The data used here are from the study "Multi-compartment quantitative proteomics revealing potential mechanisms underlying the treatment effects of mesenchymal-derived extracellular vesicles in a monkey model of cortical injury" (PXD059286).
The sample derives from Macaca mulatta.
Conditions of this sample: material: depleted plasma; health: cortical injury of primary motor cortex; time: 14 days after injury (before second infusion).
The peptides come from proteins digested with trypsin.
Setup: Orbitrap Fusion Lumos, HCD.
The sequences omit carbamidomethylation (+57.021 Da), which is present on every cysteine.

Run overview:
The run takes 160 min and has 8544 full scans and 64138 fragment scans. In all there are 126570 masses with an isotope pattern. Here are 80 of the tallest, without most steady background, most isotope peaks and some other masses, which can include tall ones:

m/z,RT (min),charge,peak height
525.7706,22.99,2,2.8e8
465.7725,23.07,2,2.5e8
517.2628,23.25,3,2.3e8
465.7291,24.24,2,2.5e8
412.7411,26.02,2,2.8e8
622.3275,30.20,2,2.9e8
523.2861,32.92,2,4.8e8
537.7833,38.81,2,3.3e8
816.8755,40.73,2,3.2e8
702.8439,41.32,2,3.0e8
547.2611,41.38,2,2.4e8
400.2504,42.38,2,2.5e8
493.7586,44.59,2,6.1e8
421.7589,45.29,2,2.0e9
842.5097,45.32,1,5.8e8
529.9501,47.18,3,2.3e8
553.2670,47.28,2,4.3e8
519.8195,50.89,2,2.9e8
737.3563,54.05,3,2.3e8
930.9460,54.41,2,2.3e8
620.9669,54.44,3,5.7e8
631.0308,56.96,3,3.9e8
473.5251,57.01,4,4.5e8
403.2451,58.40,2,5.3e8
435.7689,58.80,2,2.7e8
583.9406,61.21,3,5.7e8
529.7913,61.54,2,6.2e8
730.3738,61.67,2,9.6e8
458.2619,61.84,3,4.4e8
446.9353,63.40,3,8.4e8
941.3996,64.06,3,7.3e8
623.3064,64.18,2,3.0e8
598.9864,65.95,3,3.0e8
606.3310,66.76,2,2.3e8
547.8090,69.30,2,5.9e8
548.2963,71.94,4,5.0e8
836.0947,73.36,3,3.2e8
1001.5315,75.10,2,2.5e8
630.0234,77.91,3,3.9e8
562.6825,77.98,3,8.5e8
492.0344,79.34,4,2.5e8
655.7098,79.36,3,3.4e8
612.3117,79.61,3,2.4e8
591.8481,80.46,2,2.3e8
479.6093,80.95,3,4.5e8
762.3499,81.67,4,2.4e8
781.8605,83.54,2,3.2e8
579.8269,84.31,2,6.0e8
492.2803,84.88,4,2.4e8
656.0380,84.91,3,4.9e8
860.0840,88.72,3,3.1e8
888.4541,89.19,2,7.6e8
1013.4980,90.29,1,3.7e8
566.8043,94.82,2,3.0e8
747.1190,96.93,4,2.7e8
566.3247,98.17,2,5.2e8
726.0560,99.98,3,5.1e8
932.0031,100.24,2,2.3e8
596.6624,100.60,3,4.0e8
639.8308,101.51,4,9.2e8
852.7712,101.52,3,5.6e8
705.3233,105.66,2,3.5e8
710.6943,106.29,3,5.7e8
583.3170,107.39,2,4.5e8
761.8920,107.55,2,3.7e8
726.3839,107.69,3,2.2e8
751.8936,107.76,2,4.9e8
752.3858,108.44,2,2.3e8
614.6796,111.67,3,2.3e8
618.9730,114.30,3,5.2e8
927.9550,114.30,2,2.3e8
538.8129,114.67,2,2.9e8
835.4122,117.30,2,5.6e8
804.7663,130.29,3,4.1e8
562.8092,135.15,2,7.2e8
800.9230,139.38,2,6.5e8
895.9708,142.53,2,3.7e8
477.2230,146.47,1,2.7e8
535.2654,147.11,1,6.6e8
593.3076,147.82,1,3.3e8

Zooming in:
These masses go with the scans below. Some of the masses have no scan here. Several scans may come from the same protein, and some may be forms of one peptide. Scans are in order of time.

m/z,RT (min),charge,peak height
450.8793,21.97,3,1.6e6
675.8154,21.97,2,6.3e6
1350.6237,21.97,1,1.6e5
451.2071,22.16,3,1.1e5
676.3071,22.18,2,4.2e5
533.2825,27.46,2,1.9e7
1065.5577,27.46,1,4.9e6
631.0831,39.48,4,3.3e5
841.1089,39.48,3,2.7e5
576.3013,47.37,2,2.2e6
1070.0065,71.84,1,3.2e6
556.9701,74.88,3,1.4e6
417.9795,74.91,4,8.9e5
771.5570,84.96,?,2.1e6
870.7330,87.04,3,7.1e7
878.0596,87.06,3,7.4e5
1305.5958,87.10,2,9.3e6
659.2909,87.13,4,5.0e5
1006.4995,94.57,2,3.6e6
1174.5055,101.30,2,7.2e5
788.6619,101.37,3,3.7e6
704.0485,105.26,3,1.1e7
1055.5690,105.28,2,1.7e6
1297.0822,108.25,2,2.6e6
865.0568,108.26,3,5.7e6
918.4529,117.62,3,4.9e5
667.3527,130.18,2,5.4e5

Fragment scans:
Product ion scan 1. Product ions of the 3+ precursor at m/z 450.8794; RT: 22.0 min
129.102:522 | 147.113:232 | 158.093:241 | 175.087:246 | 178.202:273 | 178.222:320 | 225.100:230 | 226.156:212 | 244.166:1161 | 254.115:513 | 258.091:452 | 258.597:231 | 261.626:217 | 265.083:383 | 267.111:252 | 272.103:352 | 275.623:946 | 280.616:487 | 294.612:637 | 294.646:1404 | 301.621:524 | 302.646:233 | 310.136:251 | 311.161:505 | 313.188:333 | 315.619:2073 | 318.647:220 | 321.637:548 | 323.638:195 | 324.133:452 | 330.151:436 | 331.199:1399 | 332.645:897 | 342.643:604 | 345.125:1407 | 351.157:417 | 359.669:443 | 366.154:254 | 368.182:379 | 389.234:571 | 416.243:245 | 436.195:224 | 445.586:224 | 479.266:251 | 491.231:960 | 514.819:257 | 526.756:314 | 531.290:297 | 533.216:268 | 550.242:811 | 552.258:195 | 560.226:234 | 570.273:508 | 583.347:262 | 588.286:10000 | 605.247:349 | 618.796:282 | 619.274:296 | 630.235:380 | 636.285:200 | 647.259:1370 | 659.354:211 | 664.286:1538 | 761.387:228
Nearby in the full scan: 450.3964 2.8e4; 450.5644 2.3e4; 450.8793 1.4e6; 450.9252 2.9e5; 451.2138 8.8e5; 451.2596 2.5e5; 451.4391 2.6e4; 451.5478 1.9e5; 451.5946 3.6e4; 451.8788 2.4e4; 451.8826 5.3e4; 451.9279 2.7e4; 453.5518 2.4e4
Fragment assignments:
147.11  y1
244.17  y2
331.20  y3
491.23  y4
588.29  y5
294.65  y5²⁺
526.76  y9²⁺
570.27  y10²⁺
618.80  y11²⁺
436.20  b4
550.24  b5
275.62  b5²⁺
664.29  b6
332.65  b6²⁺
129.10  y1-H2O
226.16  y2-H2O
313.19  y3-H2O
533.22  b5-NH3
267.11  b5-NH3²⁺
647.26  b6-NH3
323.64  b6-H2O²⁺
324.13  b6-NH3²⁺
636.29  a6
225.10  internal-SH
258.09  internal-PC
345.13  internal-PCS
366.15  internal-HNN
Proposed peptide: NPSHNNVPCSPK (high)
Protein: Complement C4-B preproprotein (C4B, H9YW54)

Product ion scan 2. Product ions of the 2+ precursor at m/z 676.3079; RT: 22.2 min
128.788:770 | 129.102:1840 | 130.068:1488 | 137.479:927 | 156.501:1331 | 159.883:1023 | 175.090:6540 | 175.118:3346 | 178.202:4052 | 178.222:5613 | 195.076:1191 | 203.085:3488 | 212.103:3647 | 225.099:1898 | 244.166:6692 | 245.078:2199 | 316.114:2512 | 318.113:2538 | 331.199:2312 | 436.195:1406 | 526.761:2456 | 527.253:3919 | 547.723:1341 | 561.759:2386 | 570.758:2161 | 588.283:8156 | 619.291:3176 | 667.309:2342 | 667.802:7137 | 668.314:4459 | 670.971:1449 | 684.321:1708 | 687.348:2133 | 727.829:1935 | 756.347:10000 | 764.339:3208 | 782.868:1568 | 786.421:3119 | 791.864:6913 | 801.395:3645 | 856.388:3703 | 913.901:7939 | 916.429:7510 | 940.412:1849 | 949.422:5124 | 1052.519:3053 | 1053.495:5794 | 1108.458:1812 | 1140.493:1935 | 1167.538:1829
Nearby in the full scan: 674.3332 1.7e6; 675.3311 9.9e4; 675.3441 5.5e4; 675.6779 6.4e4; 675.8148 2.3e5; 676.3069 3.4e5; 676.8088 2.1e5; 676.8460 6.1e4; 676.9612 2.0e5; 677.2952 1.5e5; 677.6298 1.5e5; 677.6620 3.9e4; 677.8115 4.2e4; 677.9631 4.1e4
Compared with scan 1, this peptide measures about 0.98 Da heavier. Shared peaks include scan 1's b4, y2, y3 and y5. Shifted by that mass, divided by the ion's charge: that scan's y9²⁺ to 527.25, y10²⁺ to 570.76, y11²⁺ to 619.29.
Fragment assignments:
244.17  y2
331.20  y3
588.28  y5
687.35  y6
801.40  y7
916.43  y8
1053.50  y9
527.25  y9²⁺
1140.49  y10
570.76  y10²⁺
619.29  y11²⁺
212.10  b2
436.20  b4
764.34  b7
1108.46  b10
129.10  y1-H2O
561.76  y10-H2O²⁺
195.08  b2-NH3
667.31  p-H2O²⁺
667.80  p-NH3²⁺
225.10  internal-SH
Proposed peptide: NPSHN[Deamidated]NVPCSPK (fairly high); NPSHNN[Deamidated]VPCSPK (very low)
Protein: Complement C4-B preproprotein (C4B, H9YW54)

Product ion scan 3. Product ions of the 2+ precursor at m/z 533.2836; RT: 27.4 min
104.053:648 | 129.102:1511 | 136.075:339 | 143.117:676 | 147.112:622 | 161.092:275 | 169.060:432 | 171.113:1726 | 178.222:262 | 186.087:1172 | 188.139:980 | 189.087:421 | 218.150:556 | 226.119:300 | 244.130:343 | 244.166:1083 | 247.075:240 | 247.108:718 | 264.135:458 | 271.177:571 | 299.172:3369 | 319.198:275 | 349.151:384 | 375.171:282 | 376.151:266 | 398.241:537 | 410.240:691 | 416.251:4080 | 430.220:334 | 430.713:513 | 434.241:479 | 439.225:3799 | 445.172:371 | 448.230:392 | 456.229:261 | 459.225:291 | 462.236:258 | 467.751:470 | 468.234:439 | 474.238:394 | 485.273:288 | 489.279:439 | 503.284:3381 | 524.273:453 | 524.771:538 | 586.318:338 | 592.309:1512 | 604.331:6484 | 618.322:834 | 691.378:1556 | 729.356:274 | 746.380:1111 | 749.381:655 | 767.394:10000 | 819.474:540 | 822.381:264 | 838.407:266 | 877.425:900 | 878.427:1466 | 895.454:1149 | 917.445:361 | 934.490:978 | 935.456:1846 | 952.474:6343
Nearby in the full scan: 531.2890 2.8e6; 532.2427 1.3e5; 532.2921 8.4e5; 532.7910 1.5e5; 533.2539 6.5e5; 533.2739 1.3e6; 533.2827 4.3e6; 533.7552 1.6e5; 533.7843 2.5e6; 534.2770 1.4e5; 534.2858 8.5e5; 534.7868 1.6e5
Fragment assignments:
147.11  y1
218.15  y2
319.20  y3
416.25  y4
503.28  y5
604.33  y6
767.39  y7
895.45  y8
448.23  y8²⁺
952.47  y9
171.11  b2
299.17  b3
462.24  b4
129.10  y1-H2O
398.24  y4-H2O
485.27  y5-H2O
586.32  y6-H2O
749.38  y7-H2O
878.43  y8-NH3
439.23  y8-H2O²⁺
935.46  y9-NH3
729.36  b7-H2O
143.12  a2
271.18  a3
434.24  a4
524.27  p-H2O²⁺
524.77  p-NH3²⁺
161.09  internal-TS-CO
186.09  internal-GQ
189.09  internal-TS
349.15  internal-GQY
136.08  immonium Y
Proposed peptide: LGQYTSPTAK (high)
Protein: a variant or close relative of Complement C4-B preproprotein (C4B, H9YW54)
Looks chimeric with: MDKVGQYPK (2+, m/z 533.27): y2 244.17, b2 247.08, b3 375.17, b4 474.24, y5 592.31, y6 691.38, y7 819.47, b7 822.38

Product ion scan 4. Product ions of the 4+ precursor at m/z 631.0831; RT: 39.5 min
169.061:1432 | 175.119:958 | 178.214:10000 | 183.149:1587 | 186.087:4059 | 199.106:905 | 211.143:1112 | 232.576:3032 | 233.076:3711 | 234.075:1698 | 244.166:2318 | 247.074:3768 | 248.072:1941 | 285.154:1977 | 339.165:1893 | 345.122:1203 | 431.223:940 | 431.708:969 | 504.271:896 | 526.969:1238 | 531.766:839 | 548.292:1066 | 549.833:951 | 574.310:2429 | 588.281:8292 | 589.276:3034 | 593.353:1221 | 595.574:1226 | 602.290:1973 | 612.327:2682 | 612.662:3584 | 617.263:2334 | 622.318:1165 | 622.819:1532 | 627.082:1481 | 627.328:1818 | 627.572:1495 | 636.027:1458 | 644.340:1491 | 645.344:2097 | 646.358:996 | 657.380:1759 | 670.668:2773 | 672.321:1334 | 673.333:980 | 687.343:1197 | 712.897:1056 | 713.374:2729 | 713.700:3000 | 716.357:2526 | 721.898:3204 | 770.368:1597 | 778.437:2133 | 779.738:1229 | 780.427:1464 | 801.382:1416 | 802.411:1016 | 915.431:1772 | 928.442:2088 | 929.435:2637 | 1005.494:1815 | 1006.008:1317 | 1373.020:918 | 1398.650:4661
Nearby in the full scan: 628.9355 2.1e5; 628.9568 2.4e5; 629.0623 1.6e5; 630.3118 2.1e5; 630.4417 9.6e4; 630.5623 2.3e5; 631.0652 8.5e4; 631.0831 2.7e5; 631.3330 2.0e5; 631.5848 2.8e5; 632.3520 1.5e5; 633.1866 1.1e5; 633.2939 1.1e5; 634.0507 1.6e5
Relative to scan 2, the neutral mass is about 1169.70 Da heavier. The peaks in common include that scan's y2, y5, y6 and y7.
Fragment assignments:
244.17  y2
588.28  y5
687.34  y6
801.38  y7
915.43  y8
1005.49  y18²⁺
670.67  y18³⁺
713.37  y19³⁺
186.09  b2
285.15  b3
574.31  b16³⁺
612.33  b17³⁺
645.34  b18³⁺
169.06  b2-NH3
345.12  internal-PCS
612.66  b17³⁺ 13C
Proposed peptide: GQVVKGSVFLRNPSHNNVPCSPK (fairly high)
Protein: Complement C4-B preproprotein (C4B, H9YW54)

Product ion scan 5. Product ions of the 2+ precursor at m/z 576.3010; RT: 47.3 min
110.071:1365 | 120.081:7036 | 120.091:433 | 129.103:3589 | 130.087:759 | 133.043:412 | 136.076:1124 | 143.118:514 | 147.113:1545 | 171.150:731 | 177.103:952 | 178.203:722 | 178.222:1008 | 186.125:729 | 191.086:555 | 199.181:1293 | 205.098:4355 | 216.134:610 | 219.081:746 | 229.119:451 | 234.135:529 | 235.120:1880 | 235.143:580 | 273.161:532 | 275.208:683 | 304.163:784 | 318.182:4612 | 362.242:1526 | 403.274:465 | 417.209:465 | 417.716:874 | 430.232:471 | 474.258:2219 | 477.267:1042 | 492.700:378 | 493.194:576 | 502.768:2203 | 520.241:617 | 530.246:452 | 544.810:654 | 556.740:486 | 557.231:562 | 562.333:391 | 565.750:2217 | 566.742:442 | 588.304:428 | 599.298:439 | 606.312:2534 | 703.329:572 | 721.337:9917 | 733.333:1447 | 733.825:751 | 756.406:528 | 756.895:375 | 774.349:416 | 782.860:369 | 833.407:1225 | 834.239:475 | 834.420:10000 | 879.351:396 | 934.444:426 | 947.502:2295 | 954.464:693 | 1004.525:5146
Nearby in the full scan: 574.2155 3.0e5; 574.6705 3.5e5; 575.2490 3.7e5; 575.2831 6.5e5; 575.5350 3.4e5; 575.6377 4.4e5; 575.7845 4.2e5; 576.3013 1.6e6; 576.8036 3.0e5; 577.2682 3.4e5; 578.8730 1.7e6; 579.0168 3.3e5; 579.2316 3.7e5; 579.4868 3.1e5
Fragment assignments:
147.11  y1
275.21  y2
362.24  y3
477.27  y4
606.31  y5
721.34  y6
834.42  y7
417.72  y7²⁺
947.50  y8
474.26  y8²⁺
1004.53  y9
502.77  y9²⁺
205.10  b2
318.18  b3
129.10  y1-H2O
130.09  y1-NH3
588.30  y5-H2O
703.33  y6-H2O
177.10  a2
216.13  internal-SK
229.12  internal-LD
120.08  immonium F
Proposed peptide: FGLLDEDSKK (high)
Protein: a variant or close relative of Complement C4-B preproprotein (C4B, H9YW54)

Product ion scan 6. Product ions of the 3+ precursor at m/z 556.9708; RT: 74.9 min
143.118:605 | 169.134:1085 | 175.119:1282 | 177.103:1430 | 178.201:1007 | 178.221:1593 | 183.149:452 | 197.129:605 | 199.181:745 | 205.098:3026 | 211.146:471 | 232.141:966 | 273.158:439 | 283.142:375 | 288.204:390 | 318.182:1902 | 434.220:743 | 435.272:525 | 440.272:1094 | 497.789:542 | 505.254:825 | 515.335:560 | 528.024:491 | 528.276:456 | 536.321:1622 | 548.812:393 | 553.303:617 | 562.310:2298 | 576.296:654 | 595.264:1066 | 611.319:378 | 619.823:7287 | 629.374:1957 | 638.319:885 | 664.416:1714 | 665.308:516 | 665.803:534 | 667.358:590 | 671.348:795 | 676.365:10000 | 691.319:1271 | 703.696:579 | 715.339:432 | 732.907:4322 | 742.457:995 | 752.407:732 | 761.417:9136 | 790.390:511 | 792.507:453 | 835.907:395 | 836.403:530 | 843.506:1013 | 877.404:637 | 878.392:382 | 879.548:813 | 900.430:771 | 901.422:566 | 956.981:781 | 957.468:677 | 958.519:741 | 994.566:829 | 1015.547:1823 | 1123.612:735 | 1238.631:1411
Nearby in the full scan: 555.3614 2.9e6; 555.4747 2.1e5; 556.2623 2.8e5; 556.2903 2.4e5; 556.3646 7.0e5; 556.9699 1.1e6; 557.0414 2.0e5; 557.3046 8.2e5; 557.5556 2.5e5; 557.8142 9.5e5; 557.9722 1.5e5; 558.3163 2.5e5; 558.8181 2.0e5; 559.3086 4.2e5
Relative to scan 5, this peptide measures about 517.30 Da heavier. Recurring here: that scan's b2 and b3. Shifted by that mass: scan 5's y1 to 664.42 (y5 here), y2 to 792.51 (y6 here), y3 to 879.55 (y7 here), y4 to 994.57 (y8 here), y5 to 1123.61 (y9 here).
Fragment assignments:
175.12  y1
288.20  y2
435.27  y3
536.32  y4
664.42  y5
792.51  y6
879.55  y7
440.27  y7²⁺
994.57  y8
497.79  y8²⁺
1123.61  y9
562.31  y9²⁺
1238.63  y10
619.82  y10²⁺
676.37  y11²⁺
732.91  y12²⁺
761.42  y13²⁺
205.10  b2
318.18  b3
553.30  y9-H2O²⁺
667.36  y11-H2O²⁺
752.41  y13-H2O²⁺
177.10  a2
Proposed peptide: FGLLDEDSKKTFLR (high)
Protein: a variant or close relative of Complement C4-B preproprotein (C4B, H9YW54)

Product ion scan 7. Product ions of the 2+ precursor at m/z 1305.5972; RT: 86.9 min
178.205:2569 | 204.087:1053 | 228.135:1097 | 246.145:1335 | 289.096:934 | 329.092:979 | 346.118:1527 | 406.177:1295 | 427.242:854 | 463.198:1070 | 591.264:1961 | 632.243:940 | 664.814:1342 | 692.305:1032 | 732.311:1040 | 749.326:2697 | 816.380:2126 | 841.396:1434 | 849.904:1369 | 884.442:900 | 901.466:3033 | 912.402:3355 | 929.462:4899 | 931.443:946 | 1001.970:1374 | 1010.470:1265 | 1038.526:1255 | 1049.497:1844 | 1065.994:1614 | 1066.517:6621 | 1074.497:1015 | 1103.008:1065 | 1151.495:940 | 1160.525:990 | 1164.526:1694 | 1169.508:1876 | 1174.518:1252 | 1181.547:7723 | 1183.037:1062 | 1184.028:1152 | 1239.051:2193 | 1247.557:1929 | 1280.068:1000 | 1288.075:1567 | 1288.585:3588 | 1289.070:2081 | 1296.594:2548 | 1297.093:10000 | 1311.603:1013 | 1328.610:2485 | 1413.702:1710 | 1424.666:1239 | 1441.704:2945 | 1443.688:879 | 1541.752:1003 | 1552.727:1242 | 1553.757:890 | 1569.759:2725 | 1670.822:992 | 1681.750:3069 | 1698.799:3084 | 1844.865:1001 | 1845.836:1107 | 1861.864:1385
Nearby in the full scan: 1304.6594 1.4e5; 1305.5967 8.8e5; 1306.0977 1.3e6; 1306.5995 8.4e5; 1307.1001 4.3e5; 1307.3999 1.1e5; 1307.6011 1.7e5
Fragment assignments:
246.15  y2
406.18  y3
463.20  y4
591.26  y5
692.31  y6
749.33  y7
1681.75  y14
427.24  b4
816.38  b7
929.46  b8
1066.52  b9
1181.55  b10
1328.61  b11
664.81  b11²⁺
1441.70  b12
1569.76  b13
1698.80  b14
849.90  b14²⁺
1861.86  b15
931.44  b15²⁺
1010.47  b17²⁺
1074.50  b18²⁺
1103.01  b19²⁺
1183.04  b20²⁺
228.14  y2-H2O
1151.50  y10-H2O
1049.50  b9-NH3
1164.53  b10-NH3
1311.60  b11-NH3
1424.67  b12-NH3
1552.73  b13-NH3
841.40  b14-NH3²⁺
1844.87  b15-NH3
1001.97  b17-NH3²⁺
1065.99  b18-NH3²⁺
1174.52  b20-NH3²⁺
901.47  a8
1038.53  a9
1413.70  a12
1296.59  p-H2O²⁺
1297.09  p-NH3²⁺
289.10  internal-CQ
346.12  internal-QGC
Proposed peptide: QRAACTQLHDFLQEYGTQGCQV (high)
Protein: a variant or close relative of Complement C4-B preproprotein (C4B, H9YW54)

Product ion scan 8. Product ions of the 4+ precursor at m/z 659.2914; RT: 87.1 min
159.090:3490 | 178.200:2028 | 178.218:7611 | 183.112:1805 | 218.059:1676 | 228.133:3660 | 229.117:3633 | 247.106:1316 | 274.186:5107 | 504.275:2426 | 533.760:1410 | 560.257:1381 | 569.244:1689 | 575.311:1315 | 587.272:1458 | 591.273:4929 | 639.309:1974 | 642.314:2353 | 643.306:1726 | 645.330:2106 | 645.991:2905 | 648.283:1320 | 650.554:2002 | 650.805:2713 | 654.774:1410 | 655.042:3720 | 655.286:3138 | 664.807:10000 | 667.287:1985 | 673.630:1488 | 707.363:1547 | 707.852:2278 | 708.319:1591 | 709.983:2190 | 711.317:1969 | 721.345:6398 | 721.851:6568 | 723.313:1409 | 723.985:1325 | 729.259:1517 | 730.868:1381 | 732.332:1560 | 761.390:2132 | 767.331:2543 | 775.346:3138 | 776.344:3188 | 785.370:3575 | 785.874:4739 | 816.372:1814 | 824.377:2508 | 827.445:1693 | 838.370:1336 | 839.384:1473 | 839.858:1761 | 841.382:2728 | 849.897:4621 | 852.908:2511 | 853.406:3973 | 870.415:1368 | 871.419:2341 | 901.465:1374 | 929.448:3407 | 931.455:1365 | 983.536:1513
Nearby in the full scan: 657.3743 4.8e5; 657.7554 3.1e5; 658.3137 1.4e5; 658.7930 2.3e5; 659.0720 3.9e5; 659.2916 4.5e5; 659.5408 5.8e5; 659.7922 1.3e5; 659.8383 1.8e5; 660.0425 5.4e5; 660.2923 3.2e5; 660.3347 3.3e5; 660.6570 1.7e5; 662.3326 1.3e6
Fragment assignments:
587.27  b5
816.37  b7
929.45  b8
533.76  b9²⁺
591.27  b10²⁺
664.81  b11²⁺
721.35  b12²⁺
785.37  b13²⁺
648.28  b16³⁺
228.13  y2-H2O
229.12  y2-NH3
901.47  a8
654.77  p-H2O⁴⁺
721.85  b12²⁺ 13C
785.87  b13²⁺ 13C
Proposed peptide: QRAACTQLHDFLQEYGTQGCQV + an aluminium ion in place of three protons (+23.958 Da) (site open) (low)
Protein: a variant or close relative of Complement C4-B preproprotein (C4B, H9YW54), if the peptide is right

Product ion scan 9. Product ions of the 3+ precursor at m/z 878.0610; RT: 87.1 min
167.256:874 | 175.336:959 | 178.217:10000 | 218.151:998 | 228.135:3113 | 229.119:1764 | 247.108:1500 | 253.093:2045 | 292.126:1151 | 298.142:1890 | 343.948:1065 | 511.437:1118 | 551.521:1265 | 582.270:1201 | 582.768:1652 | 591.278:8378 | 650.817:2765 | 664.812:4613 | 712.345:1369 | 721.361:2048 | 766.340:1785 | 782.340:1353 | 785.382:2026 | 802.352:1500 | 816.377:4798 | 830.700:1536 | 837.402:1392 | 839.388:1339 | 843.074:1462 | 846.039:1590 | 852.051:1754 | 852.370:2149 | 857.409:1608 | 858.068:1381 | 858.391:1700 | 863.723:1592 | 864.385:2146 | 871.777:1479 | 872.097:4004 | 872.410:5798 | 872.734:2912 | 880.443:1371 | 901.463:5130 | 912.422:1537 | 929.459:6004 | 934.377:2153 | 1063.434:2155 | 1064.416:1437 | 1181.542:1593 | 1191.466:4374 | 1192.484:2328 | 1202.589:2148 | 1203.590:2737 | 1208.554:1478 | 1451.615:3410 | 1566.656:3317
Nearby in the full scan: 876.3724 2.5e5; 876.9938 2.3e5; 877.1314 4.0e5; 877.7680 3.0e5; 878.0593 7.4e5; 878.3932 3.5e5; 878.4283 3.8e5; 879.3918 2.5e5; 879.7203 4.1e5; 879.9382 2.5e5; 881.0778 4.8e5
Fragment assignments:
1191.47  y10
1451.62  y12
1566.66  y13
852.37  y14²⁺
816.38  b7
929.46  b8
1181.54  b10
591.28  b10²⁺
664.81  b11²⁺
721.36  b12²⁺
785.38  b13²⁺
228.14  y2-H2O
229.12  y2-NH3
912.42  b8-NH3
582.27  b10-H2O²⁺
582.77  b10-NH3²⁺
712.35  b12-H2O²⁺
901.46  a8
Proposed peptide: QRAACTQLHDFLQEYGTQGCQV, carrying a sodium ion in place of a proton (+21.982 Da) at an undetermined site (low)
Protein: a variant or close relative of Complement C4-B preproprotein (C4B, H9YW54), if the peptide is right

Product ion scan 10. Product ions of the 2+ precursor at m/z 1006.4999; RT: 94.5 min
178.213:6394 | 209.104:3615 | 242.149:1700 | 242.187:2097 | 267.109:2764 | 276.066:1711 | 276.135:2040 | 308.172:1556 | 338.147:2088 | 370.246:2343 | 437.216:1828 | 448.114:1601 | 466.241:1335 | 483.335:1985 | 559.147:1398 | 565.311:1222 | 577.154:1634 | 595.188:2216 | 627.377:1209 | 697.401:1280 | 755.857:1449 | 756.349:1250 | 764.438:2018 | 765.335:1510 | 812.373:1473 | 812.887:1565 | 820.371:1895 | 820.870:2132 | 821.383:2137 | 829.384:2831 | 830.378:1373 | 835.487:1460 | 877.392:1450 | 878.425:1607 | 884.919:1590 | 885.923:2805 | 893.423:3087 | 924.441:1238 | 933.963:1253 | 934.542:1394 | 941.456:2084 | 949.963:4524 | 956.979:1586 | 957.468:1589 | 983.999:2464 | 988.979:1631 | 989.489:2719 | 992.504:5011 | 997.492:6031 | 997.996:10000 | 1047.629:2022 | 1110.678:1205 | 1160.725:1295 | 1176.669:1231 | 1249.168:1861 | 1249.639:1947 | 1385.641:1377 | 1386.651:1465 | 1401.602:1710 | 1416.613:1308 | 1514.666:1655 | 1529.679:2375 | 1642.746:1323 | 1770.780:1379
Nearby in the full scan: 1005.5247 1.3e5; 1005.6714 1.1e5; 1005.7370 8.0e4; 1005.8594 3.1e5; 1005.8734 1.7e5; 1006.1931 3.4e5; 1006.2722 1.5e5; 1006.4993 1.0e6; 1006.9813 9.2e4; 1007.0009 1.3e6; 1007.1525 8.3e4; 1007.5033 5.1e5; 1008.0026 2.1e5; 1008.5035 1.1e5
Fragment assignments: none made
Proposed peptide: unknown

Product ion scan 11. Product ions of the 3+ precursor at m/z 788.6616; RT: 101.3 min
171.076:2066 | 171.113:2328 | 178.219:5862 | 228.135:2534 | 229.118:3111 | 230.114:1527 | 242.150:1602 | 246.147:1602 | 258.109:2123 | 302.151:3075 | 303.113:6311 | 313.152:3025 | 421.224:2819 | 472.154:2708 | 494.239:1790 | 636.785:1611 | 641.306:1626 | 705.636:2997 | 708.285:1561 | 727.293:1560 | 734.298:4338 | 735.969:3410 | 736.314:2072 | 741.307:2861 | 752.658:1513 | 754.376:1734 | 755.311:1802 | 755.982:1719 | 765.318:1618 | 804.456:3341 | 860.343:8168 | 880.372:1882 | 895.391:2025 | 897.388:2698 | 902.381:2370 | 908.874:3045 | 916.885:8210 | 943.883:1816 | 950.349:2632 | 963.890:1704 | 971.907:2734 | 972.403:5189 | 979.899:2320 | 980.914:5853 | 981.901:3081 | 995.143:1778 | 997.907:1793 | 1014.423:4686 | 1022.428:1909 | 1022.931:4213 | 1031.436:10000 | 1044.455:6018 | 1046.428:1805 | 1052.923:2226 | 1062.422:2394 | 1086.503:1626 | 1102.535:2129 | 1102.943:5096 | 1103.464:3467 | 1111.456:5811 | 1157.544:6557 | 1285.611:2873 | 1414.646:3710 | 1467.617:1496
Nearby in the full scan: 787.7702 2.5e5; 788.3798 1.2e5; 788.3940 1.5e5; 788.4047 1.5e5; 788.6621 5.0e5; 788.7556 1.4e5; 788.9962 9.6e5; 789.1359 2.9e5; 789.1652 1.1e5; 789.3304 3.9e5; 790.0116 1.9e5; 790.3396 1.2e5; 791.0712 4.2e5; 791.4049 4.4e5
Fragment assignments: none made
Proposed peptide: no reliable match

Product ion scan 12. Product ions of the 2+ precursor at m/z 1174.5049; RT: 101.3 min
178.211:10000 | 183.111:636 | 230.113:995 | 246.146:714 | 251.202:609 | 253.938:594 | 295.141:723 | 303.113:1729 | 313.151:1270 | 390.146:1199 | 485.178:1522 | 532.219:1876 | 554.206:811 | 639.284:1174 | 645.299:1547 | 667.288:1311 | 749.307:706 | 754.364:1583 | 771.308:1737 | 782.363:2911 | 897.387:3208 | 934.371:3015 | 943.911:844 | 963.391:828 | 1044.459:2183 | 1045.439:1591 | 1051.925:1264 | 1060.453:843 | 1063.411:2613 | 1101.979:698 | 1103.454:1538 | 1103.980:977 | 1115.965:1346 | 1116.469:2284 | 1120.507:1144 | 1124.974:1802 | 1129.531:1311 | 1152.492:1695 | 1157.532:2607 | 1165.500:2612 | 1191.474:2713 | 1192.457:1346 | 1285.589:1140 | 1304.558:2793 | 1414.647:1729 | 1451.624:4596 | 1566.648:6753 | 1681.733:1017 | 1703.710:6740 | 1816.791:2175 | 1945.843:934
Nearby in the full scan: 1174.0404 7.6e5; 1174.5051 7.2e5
Fragment assignments: none made
Proposed peptide: no reliable match

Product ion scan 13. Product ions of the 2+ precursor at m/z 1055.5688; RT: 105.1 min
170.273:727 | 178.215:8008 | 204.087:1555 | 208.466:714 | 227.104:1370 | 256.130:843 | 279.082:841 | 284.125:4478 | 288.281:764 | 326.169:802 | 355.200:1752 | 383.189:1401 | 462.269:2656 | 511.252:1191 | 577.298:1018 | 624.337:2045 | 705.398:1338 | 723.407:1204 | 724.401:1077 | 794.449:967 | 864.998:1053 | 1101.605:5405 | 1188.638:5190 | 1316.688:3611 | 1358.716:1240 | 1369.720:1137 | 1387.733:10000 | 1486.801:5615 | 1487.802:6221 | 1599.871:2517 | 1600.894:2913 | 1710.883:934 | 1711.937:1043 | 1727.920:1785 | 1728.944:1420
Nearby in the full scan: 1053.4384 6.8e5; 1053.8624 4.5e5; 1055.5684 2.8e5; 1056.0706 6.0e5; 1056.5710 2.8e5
Fragment assignments:
462.27  y4
577.30  y5
705.40  y6
1101.61  y9
1188.64  y10
1316.69  y11
1387.73  y12
1486.80  y13
1599.87  y14
1727.92  y15
284.13  b3
383.19  b4
511.25  b5
624.34  b6
723.41  b7
794.45  b8
1369.72  y12-H2O
1710.88  y15-NH3
256.13  a3
355.20  a4
227.10  internal-PE
326.17  internal-PEV
1487.80  y13 13C
Proposed peptide: GPEVQLVAQSPWLKDSLSR (high)
Protein: Complement C4-B preproprotein (C4B, H9YW54)

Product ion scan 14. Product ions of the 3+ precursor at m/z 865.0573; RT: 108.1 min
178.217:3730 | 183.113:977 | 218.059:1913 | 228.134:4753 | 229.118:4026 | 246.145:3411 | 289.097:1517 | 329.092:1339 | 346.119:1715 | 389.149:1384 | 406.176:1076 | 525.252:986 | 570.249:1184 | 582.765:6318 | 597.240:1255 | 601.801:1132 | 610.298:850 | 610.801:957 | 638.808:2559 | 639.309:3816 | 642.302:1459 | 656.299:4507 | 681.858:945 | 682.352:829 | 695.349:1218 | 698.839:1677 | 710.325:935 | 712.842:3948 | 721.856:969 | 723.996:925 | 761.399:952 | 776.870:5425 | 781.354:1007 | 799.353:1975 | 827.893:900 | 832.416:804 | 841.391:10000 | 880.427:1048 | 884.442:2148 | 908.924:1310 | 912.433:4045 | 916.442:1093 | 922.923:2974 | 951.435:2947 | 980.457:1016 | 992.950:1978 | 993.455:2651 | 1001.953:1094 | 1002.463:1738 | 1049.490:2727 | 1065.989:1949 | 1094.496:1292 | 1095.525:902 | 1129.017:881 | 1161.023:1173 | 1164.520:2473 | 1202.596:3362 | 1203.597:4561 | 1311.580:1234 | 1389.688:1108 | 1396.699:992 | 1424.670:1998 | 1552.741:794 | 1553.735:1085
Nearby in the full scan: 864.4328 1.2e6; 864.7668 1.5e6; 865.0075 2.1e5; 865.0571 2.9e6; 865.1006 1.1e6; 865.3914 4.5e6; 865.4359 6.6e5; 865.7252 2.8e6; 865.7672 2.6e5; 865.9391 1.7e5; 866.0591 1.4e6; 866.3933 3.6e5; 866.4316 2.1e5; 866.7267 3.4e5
Relative to scan 7, the neutral mass is about 17.03 Da lighter. The peaks in common include that scan's y2 and y3. Shifted by that mass: that scan's b7 to 799.35, b8 to 912.43, b9 to 1049.49, b10 to 1164.52, b11 to 1311.58.
Fragment assignments:
246.15  y2
406.18  y3
570.25  b5
799.35  b7
912.43  b8
1049.49  b9
525.25  b9²⁺
1164.52  b10
582.77  b10²⁺
1311.58  b11
656.30  b11²⁺
1424.67  b12
712.84  b12²⁺
1552.74  b13
776.87  b13²⁺
841.39  b14²⁺
922.92  b15²⁺
951.44  b16²⁺
1001.95  b17²⁺
1065.99  b18²⁺
1094.50  b19²⁺
228.13  y2-H2O
229.12  y2-NH3
389.15  y3-NH3
992.95  b17-H2O²⁺
993.46  b17-NH3²⁺
884.44  a8
218.06  internal-GC
289.10  internal-CQ
346.12  internal-QGC
1002.46  b17²⁺ 13C
1553.74  b13 13C
Proposed peptide: [Gln->pyro-Glu]-QRAACTQLHDFLQEYGTQGCQV (high)
Protein: a variant or close relative of Complement C4-B preproprotein (C4B, H9YW54)

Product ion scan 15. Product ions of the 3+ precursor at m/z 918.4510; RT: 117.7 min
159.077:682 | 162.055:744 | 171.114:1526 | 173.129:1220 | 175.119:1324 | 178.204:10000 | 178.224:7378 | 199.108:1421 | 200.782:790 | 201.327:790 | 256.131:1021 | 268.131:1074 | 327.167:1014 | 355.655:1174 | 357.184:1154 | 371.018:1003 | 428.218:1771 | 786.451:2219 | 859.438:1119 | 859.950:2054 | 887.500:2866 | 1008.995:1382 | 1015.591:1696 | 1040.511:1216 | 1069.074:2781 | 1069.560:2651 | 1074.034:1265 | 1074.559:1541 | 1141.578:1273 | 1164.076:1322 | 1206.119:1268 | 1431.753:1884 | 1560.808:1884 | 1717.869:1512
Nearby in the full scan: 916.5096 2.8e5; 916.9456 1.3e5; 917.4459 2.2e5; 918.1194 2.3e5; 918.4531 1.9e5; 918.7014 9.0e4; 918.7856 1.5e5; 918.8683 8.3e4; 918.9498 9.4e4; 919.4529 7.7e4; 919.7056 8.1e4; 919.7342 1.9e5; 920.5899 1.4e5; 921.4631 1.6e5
Fragment assignments: none made
Proposed peptide: not identified

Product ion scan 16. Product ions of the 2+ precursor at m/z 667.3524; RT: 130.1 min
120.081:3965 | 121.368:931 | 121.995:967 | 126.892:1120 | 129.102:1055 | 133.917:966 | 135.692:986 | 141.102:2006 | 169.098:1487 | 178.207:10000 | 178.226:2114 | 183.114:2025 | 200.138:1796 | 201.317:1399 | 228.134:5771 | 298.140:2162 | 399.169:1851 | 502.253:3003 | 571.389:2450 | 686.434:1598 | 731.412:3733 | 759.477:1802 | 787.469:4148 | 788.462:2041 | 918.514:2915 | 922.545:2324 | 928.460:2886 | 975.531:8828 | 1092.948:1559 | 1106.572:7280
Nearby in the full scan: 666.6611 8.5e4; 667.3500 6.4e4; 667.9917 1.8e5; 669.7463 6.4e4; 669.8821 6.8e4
Fragment assignments:
571.39  y5
787.47  y7
918.51  y8
975.53  y9
1106.57  y10
228.13  b2
399.17  b4-NH3
200.14  a2
Proposed peptide: LNMGMTDLLGLR (fairly high)
Protein: a variant or close relative of Complement C4-B preproprotein (C4B, H9YW54)

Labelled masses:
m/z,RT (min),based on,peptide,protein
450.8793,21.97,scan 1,NPSHNNVPCSPK,C4B
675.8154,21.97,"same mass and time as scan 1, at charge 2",NPSHNNVPCSPK,C4B
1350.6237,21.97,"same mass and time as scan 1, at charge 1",NPSHNNVPCSPK,C4B
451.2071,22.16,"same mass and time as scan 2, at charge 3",NPSHN[Deamidated]NVPCSPK (site uncertain),C4B
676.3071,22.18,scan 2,NPSHN[Deamidated]NVPCSPK (site uncertain),C4B
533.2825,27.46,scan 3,LGQYTSPTAK,a variant or close relative of C4B
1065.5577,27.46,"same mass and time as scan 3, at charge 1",LGQYTSPTAK,a variant or close relative of C4B
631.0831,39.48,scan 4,GQVVKGSVFLRNPSHNNVPCSPK,C4B
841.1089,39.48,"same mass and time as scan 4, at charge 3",GQVVKGSVFLRNPSHNNVPCSPK,C4B
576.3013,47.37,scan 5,FGLLDEDSKK,a variant or close relative of C4B
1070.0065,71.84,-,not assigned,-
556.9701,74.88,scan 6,FGLLDEDSKKTFLR,a variant or close relative of C4B
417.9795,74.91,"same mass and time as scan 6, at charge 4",FGLLDEDSKKTFLR,a variant or close relative of C4B
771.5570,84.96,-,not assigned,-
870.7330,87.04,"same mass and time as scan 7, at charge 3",QRAACTQLHDFLQEYGTQGCQV,a variant or close relative of C4B
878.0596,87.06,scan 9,"QRAACTQLHDFLQEYGTQGCQV, carrying a sodium ion in place of a proton (+21.982 Da) at an undetermined site (only a guess)","a variant or close relative of C4B, if the peptide is right"
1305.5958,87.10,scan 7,QRAACTQLHDFLQEYGTQGCQV,a variant or close relative of C4B
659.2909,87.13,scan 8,"QRAACTQLHDFLQEYGTQGCQV plus an aluminium ion in place of three protons (+23.958 Da), site not determined (only a guess)","a variant or close relative of C4B, if the peptide is right"
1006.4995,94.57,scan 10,not assigned,-
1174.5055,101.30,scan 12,not assigned,-
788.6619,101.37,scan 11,not assigned,-
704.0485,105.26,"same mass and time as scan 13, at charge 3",GPEVQLVAQSPWLKDSLSR,C4B
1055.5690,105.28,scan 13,GPEVQLVAQSPWLKDSLSR,C4B
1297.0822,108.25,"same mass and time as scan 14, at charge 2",[Gln->pyro-Glu]-QRAACTQLHDFLQEYGTQGCQV,a variant or close relative of C4B
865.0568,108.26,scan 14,[Gln->pyro-Glu]-QRAACTQLHDFLQEYGTQGCQV,a variant or close relative of C4B
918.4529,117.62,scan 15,not assigned,-
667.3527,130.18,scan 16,LNMGMTDLLGLR,a variant or close relative of C4B

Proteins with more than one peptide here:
- Scans 1, 2, 3, 4, 5, 6, 7, 13, 14 and 16: 8 peptides of Complement C4-B preproprotein (C4B, H9YW54) or of its close relatives. Scans 8 and 9 may belong here too.